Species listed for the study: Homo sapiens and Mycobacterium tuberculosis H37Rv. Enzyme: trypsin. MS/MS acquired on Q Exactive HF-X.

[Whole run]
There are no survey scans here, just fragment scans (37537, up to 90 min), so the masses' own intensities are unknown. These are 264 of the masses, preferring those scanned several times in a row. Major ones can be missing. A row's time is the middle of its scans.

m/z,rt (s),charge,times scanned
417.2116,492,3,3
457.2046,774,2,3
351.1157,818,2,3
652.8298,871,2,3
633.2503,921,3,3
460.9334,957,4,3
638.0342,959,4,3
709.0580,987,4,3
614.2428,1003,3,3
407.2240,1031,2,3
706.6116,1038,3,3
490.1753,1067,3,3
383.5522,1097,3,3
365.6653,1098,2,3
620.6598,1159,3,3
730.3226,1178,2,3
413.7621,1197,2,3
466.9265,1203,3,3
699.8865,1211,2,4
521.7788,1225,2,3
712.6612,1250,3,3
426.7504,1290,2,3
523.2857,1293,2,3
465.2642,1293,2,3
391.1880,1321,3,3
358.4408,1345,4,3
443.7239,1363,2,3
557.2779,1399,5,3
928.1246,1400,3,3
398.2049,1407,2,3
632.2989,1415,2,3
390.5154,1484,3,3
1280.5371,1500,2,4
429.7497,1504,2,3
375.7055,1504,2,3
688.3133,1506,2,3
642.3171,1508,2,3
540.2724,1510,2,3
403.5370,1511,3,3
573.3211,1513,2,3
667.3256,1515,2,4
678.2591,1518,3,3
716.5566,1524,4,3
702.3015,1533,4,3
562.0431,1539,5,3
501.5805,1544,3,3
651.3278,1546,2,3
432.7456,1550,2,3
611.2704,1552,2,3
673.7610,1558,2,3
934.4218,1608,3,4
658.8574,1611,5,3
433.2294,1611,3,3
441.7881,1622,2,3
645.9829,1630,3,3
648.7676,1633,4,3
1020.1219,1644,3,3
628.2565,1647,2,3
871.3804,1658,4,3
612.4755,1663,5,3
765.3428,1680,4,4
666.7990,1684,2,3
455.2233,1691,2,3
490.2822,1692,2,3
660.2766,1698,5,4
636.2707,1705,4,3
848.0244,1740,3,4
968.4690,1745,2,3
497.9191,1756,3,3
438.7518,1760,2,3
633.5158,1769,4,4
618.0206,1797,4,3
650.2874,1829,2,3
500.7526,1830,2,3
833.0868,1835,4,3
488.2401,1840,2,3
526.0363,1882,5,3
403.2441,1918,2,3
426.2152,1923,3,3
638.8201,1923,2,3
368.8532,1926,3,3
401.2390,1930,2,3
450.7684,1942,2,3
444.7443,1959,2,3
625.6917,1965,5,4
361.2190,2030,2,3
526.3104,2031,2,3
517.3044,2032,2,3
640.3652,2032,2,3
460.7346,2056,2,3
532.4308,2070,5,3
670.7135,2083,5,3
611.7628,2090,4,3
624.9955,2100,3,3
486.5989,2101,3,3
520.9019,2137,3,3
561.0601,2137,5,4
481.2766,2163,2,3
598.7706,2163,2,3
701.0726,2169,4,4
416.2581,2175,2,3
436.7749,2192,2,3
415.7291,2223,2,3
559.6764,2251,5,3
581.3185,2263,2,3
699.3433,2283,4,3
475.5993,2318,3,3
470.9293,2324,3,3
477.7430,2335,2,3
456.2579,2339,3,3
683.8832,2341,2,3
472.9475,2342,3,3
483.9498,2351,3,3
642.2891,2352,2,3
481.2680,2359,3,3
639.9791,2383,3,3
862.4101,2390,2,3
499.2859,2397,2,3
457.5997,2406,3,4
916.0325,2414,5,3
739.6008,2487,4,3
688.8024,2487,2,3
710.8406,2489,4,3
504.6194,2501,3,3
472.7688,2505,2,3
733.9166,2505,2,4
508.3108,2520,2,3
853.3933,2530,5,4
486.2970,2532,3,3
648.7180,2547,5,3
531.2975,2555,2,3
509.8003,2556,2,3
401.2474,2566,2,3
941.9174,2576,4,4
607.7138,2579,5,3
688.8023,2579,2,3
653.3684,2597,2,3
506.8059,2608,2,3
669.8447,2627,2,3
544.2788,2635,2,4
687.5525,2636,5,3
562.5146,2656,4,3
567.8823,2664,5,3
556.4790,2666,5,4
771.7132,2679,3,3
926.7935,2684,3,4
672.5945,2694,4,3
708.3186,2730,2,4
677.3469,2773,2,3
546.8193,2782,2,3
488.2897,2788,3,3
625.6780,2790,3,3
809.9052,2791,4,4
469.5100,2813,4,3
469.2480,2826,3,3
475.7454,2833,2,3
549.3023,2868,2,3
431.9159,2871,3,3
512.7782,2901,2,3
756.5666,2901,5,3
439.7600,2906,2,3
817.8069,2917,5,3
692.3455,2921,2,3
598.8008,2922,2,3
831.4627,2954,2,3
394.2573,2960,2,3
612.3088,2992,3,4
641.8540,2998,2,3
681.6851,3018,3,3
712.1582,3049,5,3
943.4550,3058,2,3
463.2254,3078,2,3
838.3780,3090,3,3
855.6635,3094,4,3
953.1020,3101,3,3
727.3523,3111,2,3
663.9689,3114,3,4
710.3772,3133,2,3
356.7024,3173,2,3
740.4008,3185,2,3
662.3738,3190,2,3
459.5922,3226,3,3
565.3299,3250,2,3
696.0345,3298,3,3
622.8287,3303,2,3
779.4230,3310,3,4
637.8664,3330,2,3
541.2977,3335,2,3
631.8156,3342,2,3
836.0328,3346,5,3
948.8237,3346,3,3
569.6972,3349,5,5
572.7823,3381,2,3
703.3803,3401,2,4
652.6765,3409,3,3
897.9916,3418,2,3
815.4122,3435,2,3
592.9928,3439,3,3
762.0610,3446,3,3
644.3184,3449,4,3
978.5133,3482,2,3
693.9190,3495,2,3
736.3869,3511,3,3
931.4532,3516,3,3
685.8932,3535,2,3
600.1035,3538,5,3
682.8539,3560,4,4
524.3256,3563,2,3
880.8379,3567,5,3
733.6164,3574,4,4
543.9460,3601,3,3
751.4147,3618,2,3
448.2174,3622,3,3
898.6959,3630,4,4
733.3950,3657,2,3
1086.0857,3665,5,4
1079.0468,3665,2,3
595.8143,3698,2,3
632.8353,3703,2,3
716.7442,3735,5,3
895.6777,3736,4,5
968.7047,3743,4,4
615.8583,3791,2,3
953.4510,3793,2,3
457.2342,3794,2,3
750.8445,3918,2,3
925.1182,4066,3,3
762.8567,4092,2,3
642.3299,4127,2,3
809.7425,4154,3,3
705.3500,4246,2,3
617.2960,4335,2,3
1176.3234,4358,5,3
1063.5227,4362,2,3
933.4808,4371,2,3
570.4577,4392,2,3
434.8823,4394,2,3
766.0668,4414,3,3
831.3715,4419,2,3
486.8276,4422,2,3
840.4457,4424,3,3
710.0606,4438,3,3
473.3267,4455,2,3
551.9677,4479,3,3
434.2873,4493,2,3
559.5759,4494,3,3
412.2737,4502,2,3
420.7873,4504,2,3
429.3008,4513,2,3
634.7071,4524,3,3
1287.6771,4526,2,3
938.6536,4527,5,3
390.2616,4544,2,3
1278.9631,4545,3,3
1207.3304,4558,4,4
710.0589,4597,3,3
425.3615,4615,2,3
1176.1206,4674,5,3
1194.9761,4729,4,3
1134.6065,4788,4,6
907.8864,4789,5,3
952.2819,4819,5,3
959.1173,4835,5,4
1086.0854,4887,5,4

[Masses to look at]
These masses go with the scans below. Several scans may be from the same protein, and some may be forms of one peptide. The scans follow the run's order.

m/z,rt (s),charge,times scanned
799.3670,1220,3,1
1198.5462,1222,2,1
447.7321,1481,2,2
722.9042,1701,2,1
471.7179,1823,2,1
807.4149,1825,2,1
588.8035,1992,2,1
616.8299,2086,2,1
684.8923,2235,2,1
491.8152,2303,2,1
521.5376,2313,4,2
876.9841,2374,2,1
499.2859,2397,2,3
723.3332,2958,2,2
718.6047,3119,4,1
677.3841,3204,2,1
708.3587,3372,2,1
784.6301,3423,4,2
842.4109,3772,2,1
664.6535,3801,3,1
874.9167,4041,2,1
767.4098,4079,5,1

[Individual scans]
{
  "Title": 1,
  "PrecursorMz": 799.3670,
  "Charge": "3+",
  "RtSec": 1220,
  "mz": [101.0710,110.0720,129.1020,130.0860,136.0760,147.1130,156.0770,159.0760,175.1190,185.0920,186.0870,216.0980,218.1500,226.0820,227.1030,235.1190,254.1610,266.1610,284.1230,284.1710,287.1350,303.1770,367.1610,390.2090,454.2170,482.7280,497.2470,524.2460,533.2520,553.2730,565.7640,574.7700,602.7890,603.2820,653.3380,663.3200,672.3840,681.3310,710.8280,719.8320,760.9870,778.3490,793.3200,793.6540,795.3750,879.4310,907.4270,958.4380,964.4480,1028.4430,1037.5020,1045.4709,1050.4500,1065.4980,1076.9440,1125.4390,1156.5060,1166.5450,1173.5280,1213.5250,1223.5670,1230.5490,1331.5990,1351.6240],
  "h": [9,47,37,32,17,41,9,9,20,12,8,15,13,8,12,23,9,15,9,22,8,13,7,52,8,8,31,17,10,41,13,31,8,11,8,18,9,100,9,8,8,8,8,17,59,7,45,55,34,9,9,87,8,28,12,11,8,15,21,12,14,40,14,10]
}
Marked peaks: 175.1190 [y1 +R] | 303.1770 [y2 +Q] | 390.2090 [y3 +S] | 553.2730 [y4 +Y] | 795.3750 [y6 +NQ] | 958.4380 [y7 +Y] | 1045.4709 [y8 +S] | 1173.5280 [y9 +Q] | 1230.5490 [y10 +G] | 1331.5990 [y11 +T] | 254.1610 [b2 +RP] | 497.2470 [b5 +GGE] | 681.3310 [b7 +PS] | 907.4270 [b9 +PE] | 454.2170 [b9²⁺] | 964.4480 [b10 +G] | 482.7280 [b10²⁺] | 1065.4980 [b11 +T] | 533.2520 [b11²⁺] | 1166.5450 [b12 +T] | 1223.5670 [b13 +G] | 1351.6240 [b14 +Q] | 719.8320 [b15²⁺ +S] | 778.3490 [y6-NH3] | 1028.4430 [y8-NH3] | 1156.5060 [y9-NH3] | 1213.5250 [y10-NH3] | 663.3200 [b7-H2O] | 524.2460 [b11-H2O²⁺] | 574.7700 [b12-H2O²⁺] | 603.2820 [b13-H2O²⁺] | 710.8280 [b15-H2O²⁺] | 653.3380 [a7] | 879.4310 [a9] | 1037.5020 [a11] | 159.0760 [internal-GT] | 185.0920 [internal-PS] | 186.0870 [internal-GQ] | 216.0980 [internal-QS] | 227.1030 [internal-EP] | 284.1230 [internal-GEP] | 287.1350 [internal-TGQ] | 101.0710 [immonium Q] | 136.0760 [immonium Y]
Putative peptide: RPGGEPSPEGTTGQSYNQYSQR (prob. 0.99)

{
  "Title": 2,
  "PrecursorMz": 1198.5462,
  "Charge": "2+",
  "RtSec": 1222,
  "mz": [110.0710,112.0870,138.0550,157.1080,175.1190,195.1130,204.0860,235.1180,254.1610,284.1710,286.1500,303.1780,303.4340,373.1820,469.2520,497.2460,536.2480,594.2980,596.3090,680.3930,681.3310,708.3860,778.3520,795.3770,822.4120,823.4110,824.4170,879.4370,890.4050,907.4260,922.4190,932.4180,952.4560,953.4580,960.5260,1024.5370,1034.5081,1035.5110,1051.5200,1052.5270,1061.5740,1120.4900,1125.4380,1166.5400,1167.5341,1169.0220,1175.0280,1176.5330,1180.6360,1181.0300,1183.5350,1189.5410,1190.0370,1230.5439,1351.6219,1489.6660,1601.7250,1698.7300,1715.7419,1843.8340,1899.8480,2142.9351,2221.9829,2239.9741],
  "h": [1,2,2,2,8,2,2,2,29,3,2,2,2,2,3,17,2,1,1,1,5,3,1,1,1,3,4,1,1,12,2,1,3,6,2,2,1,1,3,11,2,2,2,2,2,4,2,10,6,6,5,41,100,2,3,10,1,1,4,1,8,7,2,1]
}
Same neutral mass as scan 1, at another charge and at about the same time. The peaks in common include scan 1's b7, b9, b12, b14, y1, y2, y6 and y10.
Marked peaks: 175.1190 [y1 +R] | 303.1780 [y2 +Q] | 795.3770 [y6] | 1230.5439 [y10] | 1489.6660 [y13 +GTT] | 1899.8480 [y17] | 2142.9351 [y20 +GGE] | 2239.9741 [y21 +P] | 1120.4900 [y21²⁺] | 254.1610 [b2 +RP] | 497.2460 [b5 +GGE] | 594.2980 [b6 +P] | 681.3310 [b7 +S] | 907.4260 [b9 +PE] | 1166.5400 [b12 +GTT] | 1351.6219 [b14 +GQ] | 1601.7250 [b16 +SY] | 1715.7419 [b17 +N] | 1843.8340 [b18 +Q] | 922.4190 [b18²⁺] | 2221.9829 [b21 +YSQ] | 157.1080 [y1-H2O] | 286.1500 [y2-NH3] | 373.1820 [y3-NH3] | 536.2480 [y4-NH3] | 778.3520 [y6-NH3] | 890.4050 [b9-NH3] | 1698.7300 [b17-NH3] | 469.2520 [a5] | 879.4370 [a9] | 1189.5410 [parent-H2O²⁺] | 1190.0370 [parent-NH3²⁺] | 112.0870 [immonium R-NH3] | 1167.5341 [b12 M+1]
Putative peptide: RPGGEPSPEGTTGQSYNQYSQR (prob. 0.99)

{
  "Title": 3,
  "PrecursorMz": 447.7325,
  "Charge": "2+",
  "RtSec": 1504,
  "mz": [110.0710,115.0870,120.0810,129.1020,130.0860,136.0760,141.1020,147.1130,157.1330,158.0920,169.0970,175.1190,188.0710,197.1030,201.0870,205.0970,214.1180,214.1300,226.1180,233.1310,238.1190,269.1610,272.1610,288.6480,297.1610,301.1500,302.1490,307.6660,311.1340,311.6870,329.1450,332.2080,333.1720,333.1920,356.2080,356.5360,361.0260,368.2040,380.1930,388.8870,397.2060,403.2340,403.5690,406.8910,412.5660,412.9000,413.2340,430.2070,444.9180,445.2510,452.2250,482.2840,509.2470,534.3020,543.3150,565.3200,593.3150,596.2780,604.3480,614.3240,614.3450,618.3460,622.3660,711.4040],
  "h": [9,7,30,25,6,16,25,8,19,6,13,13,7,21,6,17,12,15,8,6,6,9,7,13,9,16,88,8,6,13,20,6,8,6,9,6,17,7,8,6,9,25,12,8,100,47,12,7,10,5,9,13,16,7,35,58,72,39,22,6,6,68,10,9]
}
Marked peaks: 205.0970 [y1 +W] | 302.1490 [y2 +P] | 430.2070 [y3 +Q] | 214.1300 [b2 +GR] | 368.2040 [b4 +PG] | 233.1310 [b5²⁺ +P] | 593.3150 [b6 +Q] | 297.1610 [b6²⁺] | 509.2470 [y4-H2O] | 197.1030 [b2-NH3] | 288.6480 [b6-NH3²⁺] | 565.3200 [a6] | 380.1930 [internal-PGPQ]
Putative peptide: GRPGPQPW (prob. 0.95)

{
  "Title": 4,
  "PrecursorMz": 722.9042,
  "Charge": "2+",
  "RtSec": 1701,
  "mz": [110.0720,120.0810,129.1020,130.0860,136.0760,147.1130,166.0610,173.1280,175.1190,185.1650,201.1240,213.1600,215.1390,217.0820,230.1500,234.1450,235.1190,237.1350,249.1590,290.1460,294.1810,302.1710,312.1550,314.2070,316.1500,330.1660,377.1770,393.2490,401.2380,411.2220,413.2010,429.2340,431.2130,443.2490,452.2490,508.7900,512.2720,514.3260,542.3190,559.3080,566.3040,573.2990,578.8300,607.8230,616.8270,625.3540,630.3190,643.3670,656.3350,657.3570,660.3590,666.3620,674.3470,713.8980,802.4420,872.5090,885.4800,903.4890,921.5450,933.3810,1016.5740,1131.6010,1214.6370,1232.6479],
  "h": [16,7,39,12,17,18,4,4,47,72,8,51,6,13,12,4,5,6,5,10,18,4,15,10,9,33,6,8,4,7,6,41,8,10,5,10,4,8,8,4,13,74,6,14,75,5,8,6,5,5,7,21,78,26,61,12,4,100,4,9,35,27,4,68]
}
Marked peaks: 175.1190 [y1 +R] | 903.4890 [y7] | 452.2490 [y7²⁺] | 1016.5740 [y8 +L] | 508.7900 [y8²⁺] | 1131.6010 [y9 +D] | 566.3040 [y9²⁺] | 666.3620 [y11²⁺ +LS] | 314.2070 [b3 +LLS] | 429.2340 [b4 +D] | 542.3190 [b5 +L] | 885.4800 [y7-H2O] | 657.3570 [y11-H2O²⁺] | 411.2220 [b4-H2O] | 401.2380 [a4] | 514.3260 [a5] | 713.8980 [parent-H2O²⁺] | 316.1500 [internal-LSD]
Putative peptide: LLSDLK[Acetyl]KEAETR (prob. 0.30)

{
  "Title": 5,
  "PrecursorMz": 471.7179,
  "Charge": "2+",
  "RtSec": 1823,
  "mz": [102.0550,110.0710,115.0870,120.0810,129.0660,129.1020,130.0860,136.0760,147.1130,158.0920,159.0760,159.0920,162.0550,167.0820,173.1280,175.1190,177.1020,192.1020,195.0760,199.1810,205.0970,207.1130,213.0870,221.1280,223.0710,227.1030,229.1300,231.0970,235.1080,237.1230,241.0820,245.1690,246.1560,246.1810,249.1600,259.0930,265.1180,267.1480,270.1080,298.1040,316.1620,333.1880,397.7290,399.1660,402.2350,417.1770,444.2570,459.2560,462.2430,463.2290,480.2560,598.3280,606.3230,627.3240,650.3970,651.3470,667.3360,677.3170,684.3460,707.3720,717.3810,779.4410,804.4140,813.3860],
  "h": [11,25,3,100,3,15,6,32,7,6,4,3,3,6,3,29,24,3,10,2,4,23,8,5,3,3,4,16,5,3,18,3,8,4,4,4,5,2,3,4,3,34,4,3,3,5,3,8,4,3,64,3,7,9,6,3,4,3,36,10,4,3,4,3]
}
Marked peaks: 175.1190 [y1 +R] | 246.1560 [y2 +A] | 333.1880 [y3 +S] | 480.2560 [y4 +F] | 627.3240 [y5 +F] | 684.3460 [y6 +G] | 813.3860 [y7 +E] | 259.0930 [b2 +EE] | 158.0920 [y1-NH3] | 229.1300 [y2-NH3] | 316.1620 [y3-NH3] | 462.2430 [y4-H2O] | 463.2290 [y4-NH3] | 241.0820 [b2-H2O] | 298.1040 [b3-H2O] | 102.0550 [a1] | 231.0970 [a2] | 159.0760 [internal-SA] | 177.1020 [internal-GF-CO] | 205.0970 [internal-GF] | 207.1130 [internal-FS-CO] | 235.1080 [internal-FS] | 120.0810 [immonium F]
Putative peptide: EEGFFSAR (prob. 0.99)

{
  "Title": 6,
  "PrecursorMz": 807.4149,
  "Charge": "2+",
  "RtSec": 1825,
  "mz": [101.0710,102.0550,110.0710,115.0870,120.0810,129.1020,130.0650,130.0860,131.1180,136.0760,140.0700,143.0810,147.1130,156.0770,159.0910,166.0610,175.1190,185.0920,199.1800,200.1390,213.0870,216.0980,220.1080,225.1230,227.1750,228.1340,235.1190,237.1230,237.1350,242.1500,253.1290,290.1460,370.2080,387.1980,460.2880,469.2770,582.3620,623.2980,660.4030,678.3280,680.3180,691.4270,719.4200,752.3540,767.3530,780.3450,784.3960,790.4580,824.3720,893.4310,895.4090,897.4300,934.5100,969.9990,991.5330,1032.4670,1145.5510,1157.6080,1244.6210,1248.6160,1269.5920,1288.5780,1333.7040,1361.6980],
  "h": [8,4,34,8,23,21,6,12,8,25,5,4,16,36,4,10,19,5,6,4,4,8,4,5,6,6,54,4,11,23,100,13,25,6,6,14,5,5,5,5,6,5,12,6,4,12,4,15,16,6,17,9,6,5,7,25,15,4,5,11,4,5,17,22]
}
Marked peaks: 156.0770 [y1 +H] | 253.1290 [y2 +P] | 623.2980 [y5 +PC[Carbamidomethyl]L] | 680.3180 [y6 +G] | 767.3530 [y7 +S] | 824.3720 [y8 +G] | 895.4090 [y9 +A] | 1032.4670 [y10 +H] | 1145.5510 [y11 +L] | 1244.6210 [y12 +V] | 242.1500 [b2 +LQ] | 370.2080 [b3 +Q] | 469.2770 [b4 +V] | 582.3620 [b5 +L] | 719.4200 [b6 +H] | 790.4580 [b7 +A] | 934.5100 [b9 +GS] | 991.5330 [b10 +G] | 1248.6160 [b12 +PC[Carbamidomethyl]] | 1361.6980 [b13 +L] | 235.1190 [y2-H2O] | 678.3280 [y13-NH3²⁺] | 225.1230 [b2-NH3] | 691.4270 [a6] | 1333.7040 [a13] | 200.1390 [internal-QV-CO] | 216.0980 [internal-AGS] | 228.1340 [internal-QV] | 101.0710 [immonium Q] | 110.0710 [immonium H]
Putative peptide: LQQVLHAGSGPC[Carbamidomethyl]LPH (prob. 0.99)

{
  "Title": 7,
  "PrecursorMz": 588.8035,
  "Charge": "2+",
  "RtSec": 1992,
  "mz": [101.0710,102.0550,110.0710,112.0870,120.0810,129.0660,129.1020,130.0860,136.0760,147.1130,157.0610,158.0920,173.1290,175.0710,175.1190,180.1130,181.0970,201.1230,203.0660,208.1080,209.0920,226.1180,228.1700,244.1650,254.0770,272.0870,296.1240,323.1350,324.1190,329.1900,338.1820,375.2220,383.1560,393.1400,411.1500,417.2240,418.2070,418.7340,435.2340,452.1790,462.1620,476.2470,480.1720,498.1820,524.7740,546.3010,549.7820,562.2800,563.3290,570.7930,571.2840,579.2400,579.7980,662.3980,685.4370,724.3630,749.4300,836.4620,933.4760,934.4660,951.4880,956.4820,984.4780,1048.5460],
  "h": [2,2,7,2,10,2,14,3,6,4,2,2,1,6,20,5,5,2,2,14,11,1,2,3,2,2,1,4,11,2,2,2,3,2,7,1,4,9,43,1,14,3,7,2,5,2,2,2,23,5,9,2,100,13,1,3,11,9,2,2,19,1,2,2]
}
Marked peaks: 175.1190 [y1 +R] | 338.1820 [y2 +Y] | 435.2340 [y3 +P] | 563.3290 [y4 +K] | 662.3980 [y5 +V] | 749.4300 [y6 +S] | 375.2220 [y6²⁺] | 836.4620 [y7 +S] | 418.7340 [y7²⁺] | 951.4880 [y8 +D] | 476.2470 [y8²⁺] | 1048.5460 [y9 +P] | 524.7740 [y9²⁺] | 226.1180 [b2 +QP] | 158.0920 [y1-NH3] | 417.2240 [y3-H2O] | 418.2070 [y3-NH3] | 546.3010 [y4-NH3] | 933.4760 [y8-H2O] | 934.4660 [y8-NH3] | 208.1080 [b2-H2O] | 209.0920 [b2-NH3] | 323.1350 [b3-H2O] | 324.1190 [b3-NH3] | 411.1500 [b4-NH3] | 498.1820 [b5-NH3] | 724.3630 [b7-H2O] | 984.4780 [b9-H2O] | 101.0710 [a1] | 579.7980 [parent-H2O²⁺] | 157.0610 [internal-SS-H2O] | 175.0710 [internal-SS] | 203.0660 [internal-DS] | 228.1700 [internal-VK] | 112.0870 [immonium R-NH3] | 136.0760 [immonium Y]
Putative peptide: QPDSSVKPYR (prob. 0.99)

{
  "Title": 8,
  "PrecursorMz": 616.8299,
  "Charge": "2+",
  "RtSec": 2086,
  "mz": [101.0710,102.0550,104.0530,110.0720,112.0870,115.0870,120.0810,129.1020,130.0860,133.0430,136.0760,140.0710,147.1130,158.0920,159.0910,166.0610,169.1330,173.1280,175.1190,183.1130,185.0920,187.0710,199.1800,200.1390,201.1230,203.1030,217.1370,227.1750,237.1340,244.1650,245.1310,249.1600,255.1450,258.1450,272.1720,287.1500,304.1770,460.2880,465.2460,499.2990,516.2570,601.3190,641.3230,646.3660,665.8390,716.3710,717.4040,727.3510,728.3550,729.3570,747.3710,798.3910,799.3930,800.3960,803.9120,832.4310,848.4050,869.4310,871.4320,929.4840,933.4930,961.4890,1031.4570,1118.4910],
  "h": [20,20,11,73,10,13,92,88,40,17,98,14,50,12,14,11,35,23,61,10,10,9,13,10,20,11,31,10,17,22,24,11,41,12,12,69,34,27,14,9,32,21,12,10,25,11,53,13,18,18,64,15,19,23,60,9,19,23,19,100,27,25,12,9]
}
Marked peaks: 175.1190 [y1 +R] | 272.1720 [y2 +P] | 499.2990 [y5 +GGL] | 646.3660 [y6 +F] | 717.4040 [y7 +A] | 832.4310 [y8 +D] | 929.4840 [y9 +P] | 465.2460 [y9²⁺] | 304.1770 [b2 +FR] | 516.2570 [b4 +PD] | 848.4050 [b8] | 961.4890 [b9 +L] | 158.0920 [y1-NH3] | 255.1450 [y2-NH3] | 287.1500 [b2-NH3] | 933.4930 [a9] | 112.0870 [immonium R-NH3] | 120.0810 [immonium F]
Putative peptide: FRPDAFGGLPR (prob. 0.99)

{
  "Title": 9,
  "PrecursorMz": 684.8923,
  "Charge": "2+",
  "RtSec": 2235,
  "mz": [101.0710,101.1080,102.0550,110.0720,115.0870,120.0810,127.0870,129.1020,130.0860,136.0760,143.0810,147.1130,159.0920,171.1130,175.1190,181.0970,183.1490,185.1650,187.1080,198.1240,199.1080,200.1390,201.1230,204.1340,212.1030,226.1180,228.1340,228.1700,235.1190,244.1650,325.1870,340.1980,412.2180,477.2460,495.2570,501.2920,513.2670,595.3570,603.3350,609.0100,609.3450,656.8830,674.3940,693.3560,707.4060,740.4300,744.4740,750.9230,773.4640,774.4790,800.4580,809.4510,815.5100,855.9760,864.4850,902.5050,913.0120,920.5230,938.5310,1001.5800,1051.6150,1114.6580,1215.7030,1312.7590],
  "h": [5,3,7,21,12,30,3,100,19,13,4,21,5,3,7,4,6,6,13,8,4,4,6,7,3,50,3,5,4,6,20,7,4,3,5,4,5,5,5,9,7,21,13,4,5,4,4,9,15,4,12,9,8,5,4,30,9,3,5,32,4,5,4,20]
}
Marked peaks: 175.1190 [y1 +R] | 744.4740 [y6] | 815.5100 [y7 +A] | 1001.5800 [y8 +W] | 212.1030 [b3 +GPG] | 127.0870 [a2] | 159.0920 [immonium W]
Putative peptide: GPGGVWAAK[Carbamidomethyl]LISR (prob. 0.35)

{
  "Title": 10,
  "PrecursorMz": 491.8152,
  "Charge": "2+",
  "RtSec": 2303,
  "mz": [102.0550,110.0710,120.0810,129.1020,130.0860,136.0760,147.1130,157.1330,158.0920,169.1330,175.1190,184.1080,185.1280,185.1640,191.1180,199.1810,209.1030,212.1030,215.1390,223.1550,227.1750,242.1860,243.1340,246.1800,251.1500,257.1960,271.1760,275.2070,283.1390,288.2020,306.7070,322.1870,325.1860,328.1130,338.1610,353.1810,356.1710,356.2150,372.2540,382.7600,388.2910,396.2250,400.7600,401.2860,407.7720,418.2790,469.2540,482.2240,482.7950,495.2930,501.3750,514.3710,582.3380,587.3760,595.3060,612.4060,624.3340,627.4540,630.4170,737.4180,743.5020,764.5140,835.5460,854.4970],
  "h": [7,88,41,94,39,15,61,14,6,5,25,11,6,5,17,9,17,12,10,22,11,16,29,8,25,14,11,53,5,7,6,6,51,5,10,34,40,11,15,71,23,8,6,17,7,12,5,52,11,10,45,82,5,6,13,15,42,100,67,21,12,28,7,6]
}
Marked peaks: 175.1190 [y1 +R] | 288.2020 [y2 +L] | 401.2860 [y3 +I] | 514.3710 [y4 +L] | 627.4540 [y5 +L] | 764.5140 [y6 +H] | 382.7600 [y6²⁺] | 835.5460 [y7 +A] | 418.2790 [y7²⁺] | 356.1710 [b3 +FAH] | 469.2540 [b4 +L] | 582.3380 [b5 +L] | 158.0920 [y1-NH3] | 271.1760 [y2-NH3] | 338.1610 [b3-H2O] | 191.1180 [a2] | 322.1870 [internal-AHL] | 110.0710 [immonium H] | 120.0810 [immonium F]
Putative peptide: FAHLLILR (prob. 0.99)

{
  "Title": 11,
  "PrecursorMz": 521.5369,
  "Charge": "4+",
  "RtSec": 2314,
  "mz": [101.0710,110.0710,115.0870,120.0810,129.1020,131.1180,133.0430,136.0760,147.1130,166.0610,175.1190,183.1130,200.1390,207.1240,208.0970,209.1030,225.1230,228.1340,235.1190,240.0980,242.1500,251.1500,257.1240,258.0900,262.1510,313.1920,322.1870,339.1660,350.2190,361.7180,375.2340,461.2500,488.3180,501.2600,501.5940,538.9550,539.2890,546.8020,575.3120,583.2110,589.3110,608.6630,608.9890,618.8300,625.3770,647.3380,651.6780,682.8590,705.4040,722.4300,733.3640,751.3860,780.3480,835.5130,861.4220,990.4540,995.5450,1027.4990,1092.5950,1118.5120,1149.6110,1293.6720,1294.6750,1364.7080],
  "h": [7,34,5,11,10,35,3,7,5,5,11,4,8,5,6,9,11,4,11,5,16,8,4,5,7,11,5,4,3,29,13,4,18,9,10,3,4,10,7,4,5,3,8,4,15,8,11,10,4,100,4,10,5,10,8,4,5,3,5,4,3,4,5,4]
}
Relative to scan 6, the neutral mass is about 469.30 Da heavier. The peaks in common include scan 6's b2. Shifted by that mass: that scan's y1 to 625.3770 (y5 here), y2 to 722.4300 (y6 here), y5 to 1092.5950 (y9 here), y6 to 1149.6110 (y10 here), y8 to 1293.6720 (y12 here).
Marked peaks: 175.1190 [y1 +R] | 262.1510 [y2 +S] | 375.2340 [y3 +L] | 488.3180 [y4 +L] | 625.3770 [y5 +H] | 313.1920 [y5²⁺] | 722.4300 [y6 +P] | 361.7180 [y6²⁺] | 835.5130 [y7 +L] | 995.5450 [y8 +C[Carbamidomethyl]] | 1092.5950 [y9 +P] | 546.8020 [y9²⁺] | 1149.6110 [y10 +G] | 575.3120 [y10²⁺] | 618.8300 [y11²⁺ +S] | 1293.6720 [y12 +G] | 647.3380 [y12²⁺] | 1364.7080 [y13 +A] | 682.8590 [y13²⁺] | 751.3860 [y14²⁺ +H] | 501.2600 [y14³⁺] | 538.9550 [y15³⁺ +L] | 461.2500 [y17⁴⁺ +QV] | 242.1500 [b2 +LQ] | 705.4040 [y6-NH3] | 225.1230 [b2-NH3] | 200.1390 [internal-QV-CO] | 207.1240 [internal-PH-CO] | 209.1030 [internal-HA] | 228.1340 [internal-QV] | 235.1190 [internal-PH] | 251.1500 [internal-LH] | 257.1240 [internal-QQ] | 258.0900 [internal-PC[Carbamidomethyl]] | 322.1870 [internal-LHA] | 350.2190 [internal-VLH] | 101.0710 [immonium Q] | 110.0710 [immonium H] | 133.0430 [immonium C(cam)] | 501.5940 [y14³⁺ M+1] | 539.2890 [y15³⁺ M+1] | 1294.6750 [y12 M+1]
Putative peptide: LQQVLHAGSGPC[Carbamidomethyl]LPHLLSR (prob. 0.99)

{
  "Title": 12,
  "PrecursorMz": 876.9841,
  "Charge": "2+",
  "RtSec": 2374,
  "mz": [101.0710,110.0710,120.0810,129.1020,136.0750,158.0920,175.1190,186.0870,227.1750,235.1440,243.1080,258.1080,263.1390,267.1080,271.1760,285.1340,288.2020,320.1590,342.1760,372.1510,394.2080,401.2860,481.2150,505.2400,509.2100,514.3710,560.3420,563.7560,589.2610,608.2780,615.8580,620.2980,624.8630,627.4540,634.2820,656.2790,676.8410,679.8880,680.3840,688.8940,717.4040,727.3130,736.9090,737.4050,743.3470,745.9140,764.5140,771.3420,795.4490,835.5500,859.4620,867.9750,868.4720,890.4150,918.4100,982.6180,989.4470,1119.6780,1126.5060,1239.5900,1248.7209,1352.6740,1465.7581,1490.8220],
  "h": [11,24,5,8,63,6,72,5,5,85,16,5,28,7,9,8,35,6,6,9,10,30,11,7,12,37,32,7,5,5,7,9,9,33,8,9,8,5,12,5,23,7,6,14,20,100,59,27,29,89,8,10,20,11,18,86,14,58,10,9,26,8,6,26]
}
Relative to scan 10, this peptide measures about 770.34 Da heavier. Shared peaks include that scan's y1, y2, y3, y4, y5, y6 and y7. Moved by the same mass: that scan's b3 to 1126.5060 (b10 here), b4 to 1239.5900 (b11 here), b5 to 1352.6740 (b12 here).
Marked peaks: 175.1190 [y1 +R] | 288.2020 [y2 +L] | 401.2860 [y3 +I] | 514.3710 [y4 +L] | 627.4540 [y5 +L] | 764.5140 [y6 +H] | 835.5500 [y7 +A] | 982.6180 [y8 +F] | 1119.6780 [y9 +H] | 560.3420 [y9²⁺] | 1248.7209 [y10 +E] | 624.8630 [y10²⁺] | 688.8940 [y11²⁺ +Q] | 717.4040 [y12²⁺ +G] | 1490.8220 [y13 +G] | 745.9140 [y13²⁺] | 795.4490 [y14²⁺ +V] | 263.1390 [b2 +YV] | 320.1590 [b3 +G] | 505.2400 [b5 +GQ] | 634.2820 [b6 +E] | 771.3420 [b7 +H] | 918.4100 [b8 +F] | 989.4470 [b9 +A] | 1126.5060 [b10 +H] | 563.7560 [b10²⁺] | 1239.5900 [b11 +L] | 620.2980 [b11²⁺] | 1352.6740 [b12 +L] | 676.8410 [b12²⁺] | 1465.7581 [b13 +I] | 158.0920 [y1-NH3] | 271.1760 [y2-NH3] | 615.8580 [y10-H2O²⁺] | 679.8880 [y11-H2O²⁺] | 680.3840 [y11-NH3²⁺] | 736.9090 [y13-H2O²⁺] | 737.4050 [y13-NH3²⁺] | 235.1440 [a2] | 743.3470 [a7] | 890.4150 [a8] | 867.9750 [parent-H2O²⁺] | 868.4720 [parent-NH3²⁺] | 186.0870 [internal-GQ] | 227.1750 [internal-LL] | 243.1080 [internal-GGQ] | 258.1080 [internal-QE] | 267.1080 [internal-EH] | 285.1340 [internal-HF] | 342.1760 [internal-VGGQ] | 372.1510 [internal-GGQE] | 101.0710 [immonium Q] | 110.0710 [immonium H] | 120.0810 [immonium F] | 136.0750 [immonium Y]
Putative peptide: YVGGQEHFAHLLILR (prob. 0.99)

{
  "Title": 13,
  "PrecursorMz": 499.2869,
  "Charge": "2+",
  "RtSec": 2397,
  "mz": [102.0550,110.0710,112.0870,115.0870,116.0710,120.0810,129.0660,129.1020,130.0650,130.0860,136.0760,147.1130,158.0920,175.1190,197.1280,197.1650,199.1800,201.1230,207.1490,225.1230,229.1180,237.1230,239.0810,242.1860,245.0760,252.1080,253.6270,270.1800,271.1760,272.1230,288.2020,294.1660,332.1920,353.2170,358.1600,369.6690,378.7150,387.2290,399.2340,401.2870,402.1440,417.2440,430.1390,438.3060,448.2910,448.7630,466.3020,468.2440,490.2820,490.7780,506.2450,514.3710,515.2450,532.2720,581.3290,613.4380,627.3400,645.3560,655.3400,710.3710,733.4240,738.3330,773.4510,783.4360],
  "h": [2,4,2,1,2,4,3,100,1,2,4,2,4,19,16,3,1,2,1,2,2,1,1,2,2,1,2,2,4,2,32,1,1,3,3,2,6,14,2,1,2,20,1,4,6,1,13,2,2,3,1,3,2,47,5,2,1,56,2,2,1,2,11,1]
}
Marked peaks: 175.1190 [y1 +R] | 288.2020 [y2 +I] | 417.2440 [y3 +E] | 532.2720 [y4 +D] | 645.3560 [y5 +I] | 773.4510 [y6 +K] | 387.2290 [y6²⁺] | 225.1230 [b2 +[Gln->pyro-Glu]-QI] | 353.2170 [b3 +K] | 466.3020 [b4 +I] | 581.3290 [b5 +D] | 710.3710 [b6 +E] | 158.0920 [y1-NH3] | 271.1760 [y2-NH3] | 399.2340 [y3-H2O] | 515.2450 [y4-NH3] | 627.3400 [y5-H2O] | 378.7150 [y6-NH3²⁺] | 448.2910 [b4-H2O] | 197.1280 [a2] | 438.3060 [a4] | 490.2820 [parent-H2O²⁺] | 490.7780 [parent-NH3²⁺] | 201.1230 [internal-ID-CO] | 229.1180 [internal-ID] | 242.1860 [internal-IK] | 245.0760 [internal-DE] | 358.1600 [internal-IDE] | 102.0550 [immonium E] | 112.0870 [immonium R-NH3]
Putative peptide: [Gln->pyro-Glu]-QIKIDEIR (prob. 0.75)

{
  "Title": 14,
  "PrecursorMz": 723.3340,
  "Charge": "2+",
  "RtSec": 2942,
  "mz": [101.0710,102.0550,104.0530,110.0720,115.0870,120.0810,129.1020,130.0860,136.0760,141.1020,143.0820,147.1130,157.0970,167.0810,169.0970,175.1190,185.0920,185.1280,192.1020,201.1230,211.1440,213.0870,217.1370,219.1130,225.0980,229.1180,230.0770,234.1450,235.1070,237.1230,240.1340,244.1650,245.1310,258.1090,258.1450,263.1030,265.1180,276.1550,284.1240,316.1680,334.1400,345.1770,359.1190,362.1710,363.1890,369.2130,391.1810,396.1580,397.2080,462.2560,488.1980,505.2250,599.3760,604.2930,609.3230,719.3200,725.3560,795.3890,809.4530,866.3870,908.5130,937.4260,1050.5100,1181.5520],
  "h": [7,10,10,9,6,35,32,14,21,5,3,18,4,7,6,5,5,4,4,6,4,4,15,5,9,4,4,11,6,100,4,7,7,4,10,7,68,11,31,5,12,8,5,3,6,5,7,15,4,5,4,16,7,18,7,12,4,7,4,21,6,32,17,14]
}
Marked peaks: 147.1130 [y1 +K] | 276.1550 [y2 +E] | 391.1810 [y3 +D] | 505.2250 [y4 +N] | 604.2930 [y5 +V] | 719.3200 [y6 +D] | 866.3870 [y7 +F] | 937.4260 [y8 +A] | 1050.5100 [y9 +L] | 1181.5520 [y10 +M] | 265.1180 [b2 +TY] | 396.1580 [b3 +M] | 129.1020 [y1-H2O] | 130.0860 [y1-NH3] | 258.1450 [y2-H2O] | 488.1980 [y4-NH3] | 237.1230 [a2] | 185.1280 [internal-LA] | 217.1370 [internal-ML-CO] | 219.1130 [internal-AF] | 230.0770 [internal-ND] | 235.1070 [internal-FD-CO] | 245.1310 [internal-ML] | 263.1030 [internal-FD] | 316.1680 [internal-MLA] | 334.1400 [internal-AFD] | 359.1190 [internal-NDE] | 362.1710 [internal-FDV] | 102.0550 [immonium E] | 104.0530 [immonium M] | 120.0810 [immonium F] | 136.0760 [immonium Y]
Putative peptide: TYMLAFDVNDEK (prob. 0.99)

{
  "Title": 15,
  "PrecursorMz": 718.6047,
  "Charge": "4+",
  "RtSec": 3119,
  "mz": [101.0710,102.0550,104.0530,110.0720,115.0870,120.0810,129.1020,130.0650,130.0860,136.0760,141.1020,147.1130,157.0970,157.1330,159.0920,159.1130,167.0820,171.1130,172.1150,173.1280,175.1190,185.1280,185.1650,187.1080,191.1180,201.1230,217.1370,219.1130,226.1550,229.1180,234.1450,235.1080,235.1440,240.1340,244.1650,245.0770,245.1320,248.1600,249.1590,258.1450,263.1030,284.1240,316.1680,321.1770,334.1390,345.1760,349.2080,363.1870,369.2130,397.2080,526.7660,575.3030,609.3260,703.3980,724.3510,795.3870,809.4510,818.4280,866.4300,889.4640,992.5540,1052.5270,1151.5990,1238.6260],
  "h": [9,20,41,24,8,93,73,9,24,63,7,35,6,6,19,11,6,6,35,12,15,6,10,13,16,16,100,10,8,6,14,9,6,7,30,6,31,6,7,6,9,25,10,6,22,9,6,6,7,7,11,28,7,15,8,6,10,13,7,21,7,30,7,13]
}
Marked peaks: 147.1130 [y1 +K] | 248.1600 [y2 +T] | 349.2080 [y3 +T] | 575.3030 [y5 +PE] | 703.3980 [y6 +K] | 818.4280 [y7 +D] | 889.4640 [y8 +A] | 1052.5270 [y9 +Y] | 526.7660 [y9²⁺] | 1151.5990 [y10 +V] | 1238.6260 [y11 +S] | 245.1320 [b2 +ML] | 316.1680 [b3 +A] | 129.1020 [y1-H2O] | 130.0860 [y1-NH3] | 217.1370 [a2] | 157.1330 [internal-LA-CO] | 159.1130 [internal-SV-CO] | 171.1130 [internal-GL] | 173.1280 [internal-LS-CO] | 185.1280 [internal-LA] | 187.1080 [internal-SV] | 191.1180 [internal-AF-CO] | 201.1230 [internal-LS] | 219.1130 [internal-AF] | 226.1550 [internal-KP] | 235.1080 [internal-YA] | 240.1340 [internal-EK-H2O] | 245.0770 [internal-DE] | 258.1450 [internal-EK] | 263.1030 [internal-FD] | 334.1390 [internal-AFD] | 102.0550 [immonium E] | 104.0530 [immonium M] | 120.0810 [immonium F] | 136.0760 [immonium Y] | 159.0920 [immonium W]
Putative peptide: MLAFDVNDEKNWGLSVYADKPETTK (prob. 0.99)

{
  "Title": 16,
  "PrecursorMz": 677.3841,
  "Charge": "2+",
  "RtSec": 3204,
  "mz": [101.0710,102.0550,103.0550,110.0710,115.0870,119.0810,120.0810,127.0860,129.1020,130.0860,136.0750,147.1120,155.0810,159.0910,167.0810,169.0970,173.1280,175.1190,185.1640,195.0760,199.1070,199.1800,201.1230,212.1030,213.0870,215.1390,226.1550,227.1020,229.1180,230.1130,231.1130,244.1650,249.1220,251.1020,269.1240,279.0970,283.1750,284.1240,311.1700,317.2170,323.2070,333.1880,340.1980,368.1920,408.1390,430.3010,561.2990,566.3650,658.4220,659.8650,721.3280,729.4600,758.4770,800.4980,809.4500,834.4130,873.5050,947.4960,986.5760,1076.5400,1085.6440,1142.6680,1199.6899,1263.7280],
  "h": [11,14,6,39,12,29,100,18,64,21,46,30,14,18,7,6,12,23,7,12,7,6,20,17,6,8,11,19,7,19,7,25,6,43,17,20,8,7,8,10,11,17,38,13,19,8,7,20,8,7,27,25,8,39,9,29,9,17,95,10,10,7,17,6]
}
Marked peaks: 175.1190 [y1 +R] | 658.4220 [y5] | 729.4600 [y6 +A] | 800.4980 [y7 +A] | 986.5760 [y8 +W] | 1085.6440 [y9 +V] | 1142.6680 [y10 +G] | 1199.6899 [y11 +G] | 155.0810 [b2 +GP] | 212.1030 [b3 +G] | 269.1240 [b4 +G] | 368.1920 [b5 +V] | 127.0860 [a2] | 340.1980 [a5] | 311.1700 [internal-PGGV] | 159.0910 [immonium W]
Putative peptide: GPGGVWAAK[Acetyl]LISR (prob. 0.90)

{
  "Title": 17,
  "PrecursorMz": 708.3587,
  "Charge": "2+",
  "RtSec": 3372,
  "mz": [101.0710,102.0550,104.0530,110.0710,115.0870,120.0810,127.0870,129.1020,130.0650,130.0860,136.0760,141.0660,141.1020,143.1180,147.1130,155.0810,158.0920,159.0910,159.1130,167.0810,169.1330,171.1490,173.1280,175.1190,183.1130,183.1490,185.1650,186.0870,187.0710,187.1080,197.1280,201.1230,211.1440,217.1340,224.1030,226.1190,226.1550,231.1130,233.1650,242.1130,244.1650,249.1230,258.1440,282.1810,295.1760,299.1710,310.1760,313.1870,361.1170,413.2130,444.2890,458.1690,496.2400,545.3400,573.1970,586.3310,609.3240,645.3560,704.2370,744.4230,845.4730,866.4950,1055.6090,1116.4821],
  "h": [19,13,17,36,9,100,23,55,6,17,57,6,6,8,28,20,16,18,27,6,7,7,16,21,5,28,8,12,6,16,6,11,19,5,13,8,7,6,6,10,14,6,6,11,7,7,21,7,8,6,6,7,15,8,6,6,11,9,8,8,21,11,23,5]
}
Marked peaks: 175.1190 [y1 +R] | 645.3560 [y5] | 744.4230 [y6 +V] | 845.4730 [y7 +T] | 1055.6090 [y9 +PI] | 361.1170 [b4] | 458.1690 [b5 +P] | 158.0920 [y1-NH3] | 102.0550 [immonium E] | 104.0530 [immonium M]
Putative peptide: MGGDPITVIDEIR (prob. 0.85)

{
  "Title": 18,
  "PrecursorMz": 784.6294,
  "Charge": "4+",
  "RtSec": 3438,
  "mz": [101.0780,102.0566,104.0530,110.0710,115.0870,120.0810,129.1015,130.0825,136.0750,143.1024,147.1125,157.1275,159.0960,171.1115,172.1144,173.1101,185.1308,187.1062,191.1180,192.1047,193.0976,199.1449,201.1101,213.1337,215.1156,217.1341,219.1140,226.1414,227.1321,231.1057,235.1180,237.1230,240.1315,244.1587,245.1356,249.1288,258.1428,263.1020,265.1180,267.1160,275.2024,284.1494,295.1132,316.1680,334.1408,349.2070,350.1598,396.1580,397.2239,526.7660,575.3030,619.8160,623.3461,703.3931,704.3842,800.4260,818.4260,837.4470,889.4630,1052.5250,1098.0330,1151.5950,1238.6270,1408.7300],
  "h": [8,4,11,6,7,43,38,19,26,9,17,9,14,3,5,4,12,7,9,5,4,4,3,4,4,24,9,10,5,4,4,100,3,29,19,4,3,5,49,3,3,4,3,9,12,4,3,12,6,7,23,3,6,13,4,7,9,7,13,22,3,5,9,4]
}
Relative to scan 15, the neutral mass is about 264.10 Da heavier. Recurring here: scan 15's y5, y6, y7, y8, y9, y9²⁺, y10 and y11.
Marked peaks: 147.1125 [y1 +K] | 349.2070 [y3 +TT] | 575.3030 [y5 +PE] | 703.3931 [y6 +K] | 818.4260 [y7 +D] | 889.4630 [y8 +A] | 1052.5250 [y9 +Y] | 526.7660 [y9²⁺] | 1151.5950 [y10 +V] | 1238.6270 [y11 +S] | 619.8160 [y11²⁺] | 1408.7300 [y13 +GL] | 1098.0330 [y19²⁺] | 265.1180 [b2 +TY] | 396.1580 [b3 +M] | 129.1015 [y1-H2O] | 237.1230 [a2] | 171.1115 [internal-GL] | 187.1062 [internal-SV] | 191.1180 [internal-AF-CO] | 219.1140 [internal-AF] | 258.1428 [internal-EK] | 263.1020 [internal-FD] | 267.1160 [internal-YM-CO] | 295.1132 [internal-YM] | 316.1680 [internal-MLA] | 334.1408 [internal-AFD] | 104.0530 [immonium M] | 120.0810 [immonium F] | 136.0750 [immonium Y]
Putative peptide: TYMLAFDVNDEKNWGLSVYADKPETTK (prob. 0.99)

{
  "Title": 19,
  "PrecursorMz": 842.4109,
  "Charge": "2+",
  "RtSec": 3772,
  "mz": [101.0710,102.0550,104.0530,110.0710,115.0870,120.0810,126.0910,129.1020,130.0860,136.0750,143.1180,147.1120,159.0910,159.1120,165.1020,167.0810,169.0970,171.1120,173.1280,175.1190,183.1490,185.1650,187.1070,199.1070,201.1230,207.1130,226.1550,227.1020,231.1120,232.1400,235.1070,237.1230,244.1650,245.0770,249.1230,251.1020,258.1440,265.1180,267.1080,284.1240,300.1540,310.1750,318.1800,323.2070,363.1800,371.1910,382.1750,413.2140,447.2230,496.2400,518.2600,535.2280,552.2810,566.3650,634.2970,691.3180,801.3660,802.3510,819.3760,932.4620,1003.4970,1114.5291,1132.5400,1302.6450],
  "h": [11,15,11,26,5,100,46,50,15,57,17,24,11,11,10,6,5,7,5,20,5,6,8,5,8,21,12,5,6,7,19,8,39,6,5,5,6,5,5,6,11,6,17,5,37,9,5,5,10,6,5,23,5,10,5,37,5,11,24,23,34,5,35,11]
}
Marked peaks: 175.1190 [y1 +R] | 232.1400 [y2 +G] | 363.1800 [y3 +M] | 535.2280 [y5 +GD] | 634.2970 [y6 +V] | 691.3180 [y7 +G] | 819.3760 [y8 +Q] | 932.4620 [y9 +L] | 1003.4970 [y10 +A] | 1132.5400 [y11 +E] | 1302.6450 [y12 +K[Acetyl]] | 235.1070 [b2 +SF] | 382.1750 [b3 +F] | 552.2810 [b4 +K[Acetyl]] | 801.3660 [y8-H2O] | 802.3510 [y8-NH3] | 1114.5291 [y11-H2O] | 207.1130 [a2] | 300.1540 [internal-K[Acetyl]E] | 318.1800 [internal-FK[Acetyl]] | 371.1910 [internal-K[Acetyl]EA] | 447.2230 [internal-FK[Acetyl]E] | 518.2600 [internal-FK[Acetyl]EA] | 101.0710 [immonium Q] | 102.0550 [immonium E] | 104.0530 [immonium M] | 120.0810 [immonium F] | 126.0910 [immonium K(ac)-NH3] | 143.1180 [immonium K(ac)]
Putative peptide: SFFK[Acetyl]EALQGVGDMGR (prob. 0.90)

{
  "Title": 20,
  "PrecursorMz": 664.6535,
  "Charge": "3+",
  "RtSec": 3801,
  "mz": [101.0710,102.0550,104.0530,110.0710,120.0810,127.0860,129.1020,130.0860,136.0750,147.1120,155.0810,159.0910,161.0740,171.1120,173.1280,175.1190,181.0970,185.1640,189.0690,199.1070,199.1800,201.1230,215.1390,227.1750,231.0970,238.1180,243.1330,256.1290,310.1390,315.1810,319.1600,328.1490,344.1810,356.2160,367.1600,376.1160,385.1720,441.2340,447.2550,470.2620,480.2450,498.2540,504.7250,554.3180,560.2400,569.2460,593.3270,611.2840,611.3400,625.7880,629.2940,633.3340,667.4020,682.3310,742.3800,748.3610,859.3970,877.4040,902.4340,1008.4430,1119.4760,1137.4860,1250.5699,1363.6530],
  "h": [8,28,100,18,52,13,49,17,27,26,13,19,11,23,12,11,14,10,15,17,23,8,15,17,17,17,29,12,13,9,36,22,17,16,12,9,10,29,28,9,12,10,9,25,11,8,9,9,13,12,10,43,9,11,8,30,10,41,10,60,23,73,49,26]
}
Marked peaks: 147.1120 [y1 +K] | 319.1600 [y3 +GD] | 447.2550 [y4 +K] | 633.3340 [y5 +W] | 748.3610 [y6 +D] | 877.4040 [y7 +E] | 1008.4430 [y8 +M] | 504.7250 [y8²⁺] | 1137.4860 [y9 +E] | 569.2460 [y9²⁺] | 1250.5699 [y10 +I] | 625.7880 [y10²⁺] | 1363.6530 [y11 +L] | 682.3310 [y11²⁺] | 189.0690 [b2 +MG] | 629.2940 [b6] | 742.3800 [b7 +L] | 129.1020 [y1-H2O] | 130.0860 [y1-NH3] | 859.3970 [y7-H2O] | 1119.4760 [y9-H2O] | 560.2400 [y9-H2O²⁺] | 611.2840 [b6-H2O] | 161.0740 [a2] | 127.0860 [internal-GP-CO] | 155.0810 [internal-GP] | 171.1120 [internal-PT-CO] | 181.0970 [internal-PT-H2O] | 199.1070 [internal-PT] | 199.1800 [internal-LL-CO] | 215.1390 [internal-EL-CO] | 227.1750 [internal-LL] | 231.0970 [internal-TE] | 238.1180 [internal-GPT-H2O] | 243.1330 [internal-EL] | 256.1290 [internal-GPT] | 310.1390 [internal-PTE-H2O] | 315.1810 [internal-WK] | 328.1490 [internal-PTE] | 344.1810 [internal-TEL] | 356.2160 [internal-ELL] | 376.1160 [internal-MED] | 385.1720 [internal-GPTE] | 441.2340 [internal-PTEL] | 554.3180 [internal-PTELL] | 667.4020 [internal-PTELLI] | 102.0550 [immonium E] | 104.0530 [immonium M] | 159.0910 [immonium W]
Putative peptide: MGPTELLIEMEDWKGDK (prob. 0.99)

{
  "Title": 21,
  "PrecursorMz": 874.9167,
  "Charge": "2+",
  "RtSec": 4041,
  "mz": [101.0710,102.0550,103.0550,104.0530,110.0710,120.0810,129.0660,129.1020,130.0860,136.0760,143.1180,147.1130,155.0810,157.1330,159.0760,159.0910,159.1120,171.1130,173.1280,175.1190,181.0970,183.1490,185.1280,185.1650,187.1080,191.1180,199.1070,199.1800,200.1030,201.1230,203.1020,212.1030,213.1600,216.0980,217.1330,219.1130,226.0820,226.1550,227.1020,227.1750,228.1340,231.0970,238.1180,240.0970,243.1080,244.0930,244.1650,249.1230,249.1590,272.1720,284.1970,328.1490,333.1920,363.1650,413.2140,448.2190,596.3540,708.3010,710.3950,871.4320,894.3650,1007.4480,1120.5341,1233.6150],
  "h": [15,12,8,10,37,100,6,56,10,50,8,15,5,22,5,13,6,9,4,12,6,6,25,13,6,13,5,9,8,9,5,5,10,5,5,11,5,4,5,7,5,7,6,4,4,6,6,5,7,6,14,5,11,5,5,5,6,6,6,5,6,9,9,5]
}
Marked peaks: 147.1130 [y1 +K] | 333.1920 [y2 +W] | 448.2190 [y3 +D] | 708.3010 [y5 +ME] | 894.3650 [y6 +E[Carbamidomethyl]] | 1007.4480 [y7 +I] | 1120.5341 [y8 +L] | 1233.6150 [y9 +L] | 129.1020 [y1-H2O] | 130.0860 [y1-NH3] | 102.0550 [immonium E] | 104.0530 [immonium M] | 159.0910 [immonium W]
Putative peptide: MGPTELLIE[Carbamidomethyl]MEDWK (prob. 0.35)

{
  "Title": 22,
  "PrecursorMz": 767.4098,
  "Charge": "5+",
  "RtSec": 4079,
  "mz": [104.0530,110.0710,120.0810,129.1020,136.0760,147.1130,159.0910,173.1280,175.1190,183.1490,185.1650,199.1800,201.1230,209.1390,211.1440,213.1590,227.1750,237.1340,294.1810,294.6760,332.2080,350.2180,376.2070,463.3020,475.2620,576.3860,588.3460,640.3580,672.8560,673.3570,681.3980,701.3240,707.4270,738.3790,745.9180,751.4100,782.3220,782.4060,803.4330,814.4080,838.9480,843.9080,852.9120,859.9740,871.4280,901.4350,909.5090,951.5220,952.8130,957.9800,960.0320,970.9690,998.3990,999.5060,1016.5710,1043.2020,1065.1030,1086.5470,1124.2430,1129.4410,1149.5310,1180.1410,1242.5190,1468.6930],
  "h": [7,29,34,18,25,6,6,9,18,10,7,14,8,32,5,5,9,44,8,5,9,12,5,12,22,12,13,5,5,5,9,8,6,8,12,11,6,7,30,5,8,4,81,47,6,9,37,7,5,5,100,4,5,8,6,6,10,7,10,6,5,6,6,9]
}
Marked peaks: 175.1190 [y1 +R] | 475.2620 [y4 +GKD] | 159.0910 [y4³⁺] | 588.3460 [y5 +I] | 294.6760 [y5²⁺] | 751.4100 [y6 +Y] | 376.2070 [y6²⁺] | 681.3980 [y11²⁺] | 745.9180 [y12²⁺ +E] | 803.4330 [y13²⁺ +D] | 859.9740 [y14²⁺ +I] | 909.5090 [y15²⁺ +V] | 960.0320 [y16²⁺ +T] | 640.3580 [y16³⁺] | 1016.5710 [y17²⁺ +I] | 1065.1030 [y18²⁺ +P] | 1086.5470 [y29³⁺] | 1124.2430 [y30³⁺ +L] | 237.1340 [b2 +HV] | 350.2180 [b3 +I] | 463.3020 [b4 +I] | 576.3860 [b5 +L] | 707.4270 [b6 +M] | 672.8560 [b12²⁺] | 738.3790 [b13²⁺ +M] | 852.9120 [b16²⁺ +GGD] | 901.4350 [b17²⁺ +P] | 957.9800 [b18²⁺ +I] | 952.8130 [b26³⁺] | 951.5220 [y16-NH3²⁺] | 332.2080 [b3-H2O] | 843.9080 [b16-H2O²⁺] | 999.5060 [b19-H2O²⁺] | 209.1390 [a2] | 173.1280 [internal-TV-CO] | 183.1490 [internal-PI-CO] | 185.1650 [internal-VI-CO] | 199.1800 [internal-II-CO] | 201.1230 [internal-TV] | 211.1440 [internal-PI] | 213.1590 [internal-VI] | 227.1750 [internal-II] | 104.0530 [immonium M] | 110.0710 [immonium H] | 136.0760 [immonium Y] | 673.3570 [b12²⁺ M+1]
Putative peptide: HVIILMTDGLHNMGGDPITVIDEIRDLLYIGKDR (prob. 0.99)

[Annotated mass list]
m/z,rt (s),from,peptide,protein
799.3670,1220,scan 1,RPGGEPSPEGTTGQSYNQYSQR,FN1
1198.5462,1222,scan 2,RPGGEPSPEGTTGQSYNQYSQR,FN1
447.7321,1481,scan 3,GRPGPQPW,F12
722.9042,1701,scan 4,LLSDLK[Acetyl]KEAETR (only a guess),-
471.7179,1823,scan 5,EEGFFSAR,FGB
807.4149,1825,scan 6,LQQVLHAGSGPC[Carbamidomethyl]LPH,SERPINF2
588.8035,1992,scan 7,QPDSSVKPYR,FGB
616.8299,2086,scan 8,FRPDAFGGLPR,CPN2
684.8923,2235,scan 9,GPGGVWAAK[Carbamidomethyl]LISR (only a guess),"SAA4, if the peptide is right"
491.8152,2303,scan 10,FAHLLILR,ORM1
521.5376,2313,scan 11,LQQVLHAGSGPC[Carbamidomethyl]LPHLLSR,SERPINF2
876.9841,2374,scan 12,YVGGQEHFAHLLILR,ORM1
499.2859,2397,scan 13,[Gln->pyro-Glu]-QIKIDEIR (uncertain),-
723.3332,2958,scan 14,TYMLAFDVNDEK,ORM1
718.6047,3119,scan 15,MLAFDVNDEKNWGLSVYADKPETTK,ORM1
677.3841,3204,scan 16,GPGGVWAAK[Acetyl]LISR,SAA4
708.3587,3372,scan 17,MGGDPITVIDEIR,CFB
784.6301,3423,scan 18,TYMLAFDVNDEKNWGLSVYADKPETTK,ORM1
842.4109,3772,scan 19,SFFK[Acetyl]EALQGVGDMGR,SAA4
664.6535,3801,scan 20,MGPTELLIEMEDWKGDK,FGB
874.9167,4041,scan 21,MGPTELLIE[Carbamidomethyl]MEDWK (only a guess),"FGB, if the peptide is right"
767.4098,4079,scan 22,HVIILMTDGLHNMGGDPITVIDEIRDLLYIGKDR,CFB

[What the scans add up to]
- Scans 5, 7 and 20: 3 peptides of Fibrinogen beta chain (FGB, P02675). These scans cover residues 37-44, 258-267 and 335-351 of its 491 residues. Scan 21 may belong here too.
- Scans 6 and 11: 2 peptides of Alpha-2-antiplasmin (SERPINF2, P08697). These scans cover residues 132-150 of its 491 residues.
- Scans 10, 12, 14, 15 and 18: 5 peptides of Alpha-1-acid glycoprotein 1 (ORM1, P02763). These scans cover residues 109-123 and 127-153 of its 201 residues.
- Scans 16 and 19: 2 peptides of Serum amyloid A-4 protein (SAA4, P35542). These scans cover residues 23-37 and 66-78 of its 130 residues. Scan 9 may belong here too.
- Scans 17 and 22: 2 peptides of Complement factor B (CFB, P00751). These scans cover residues 382-415 of its 764 residues.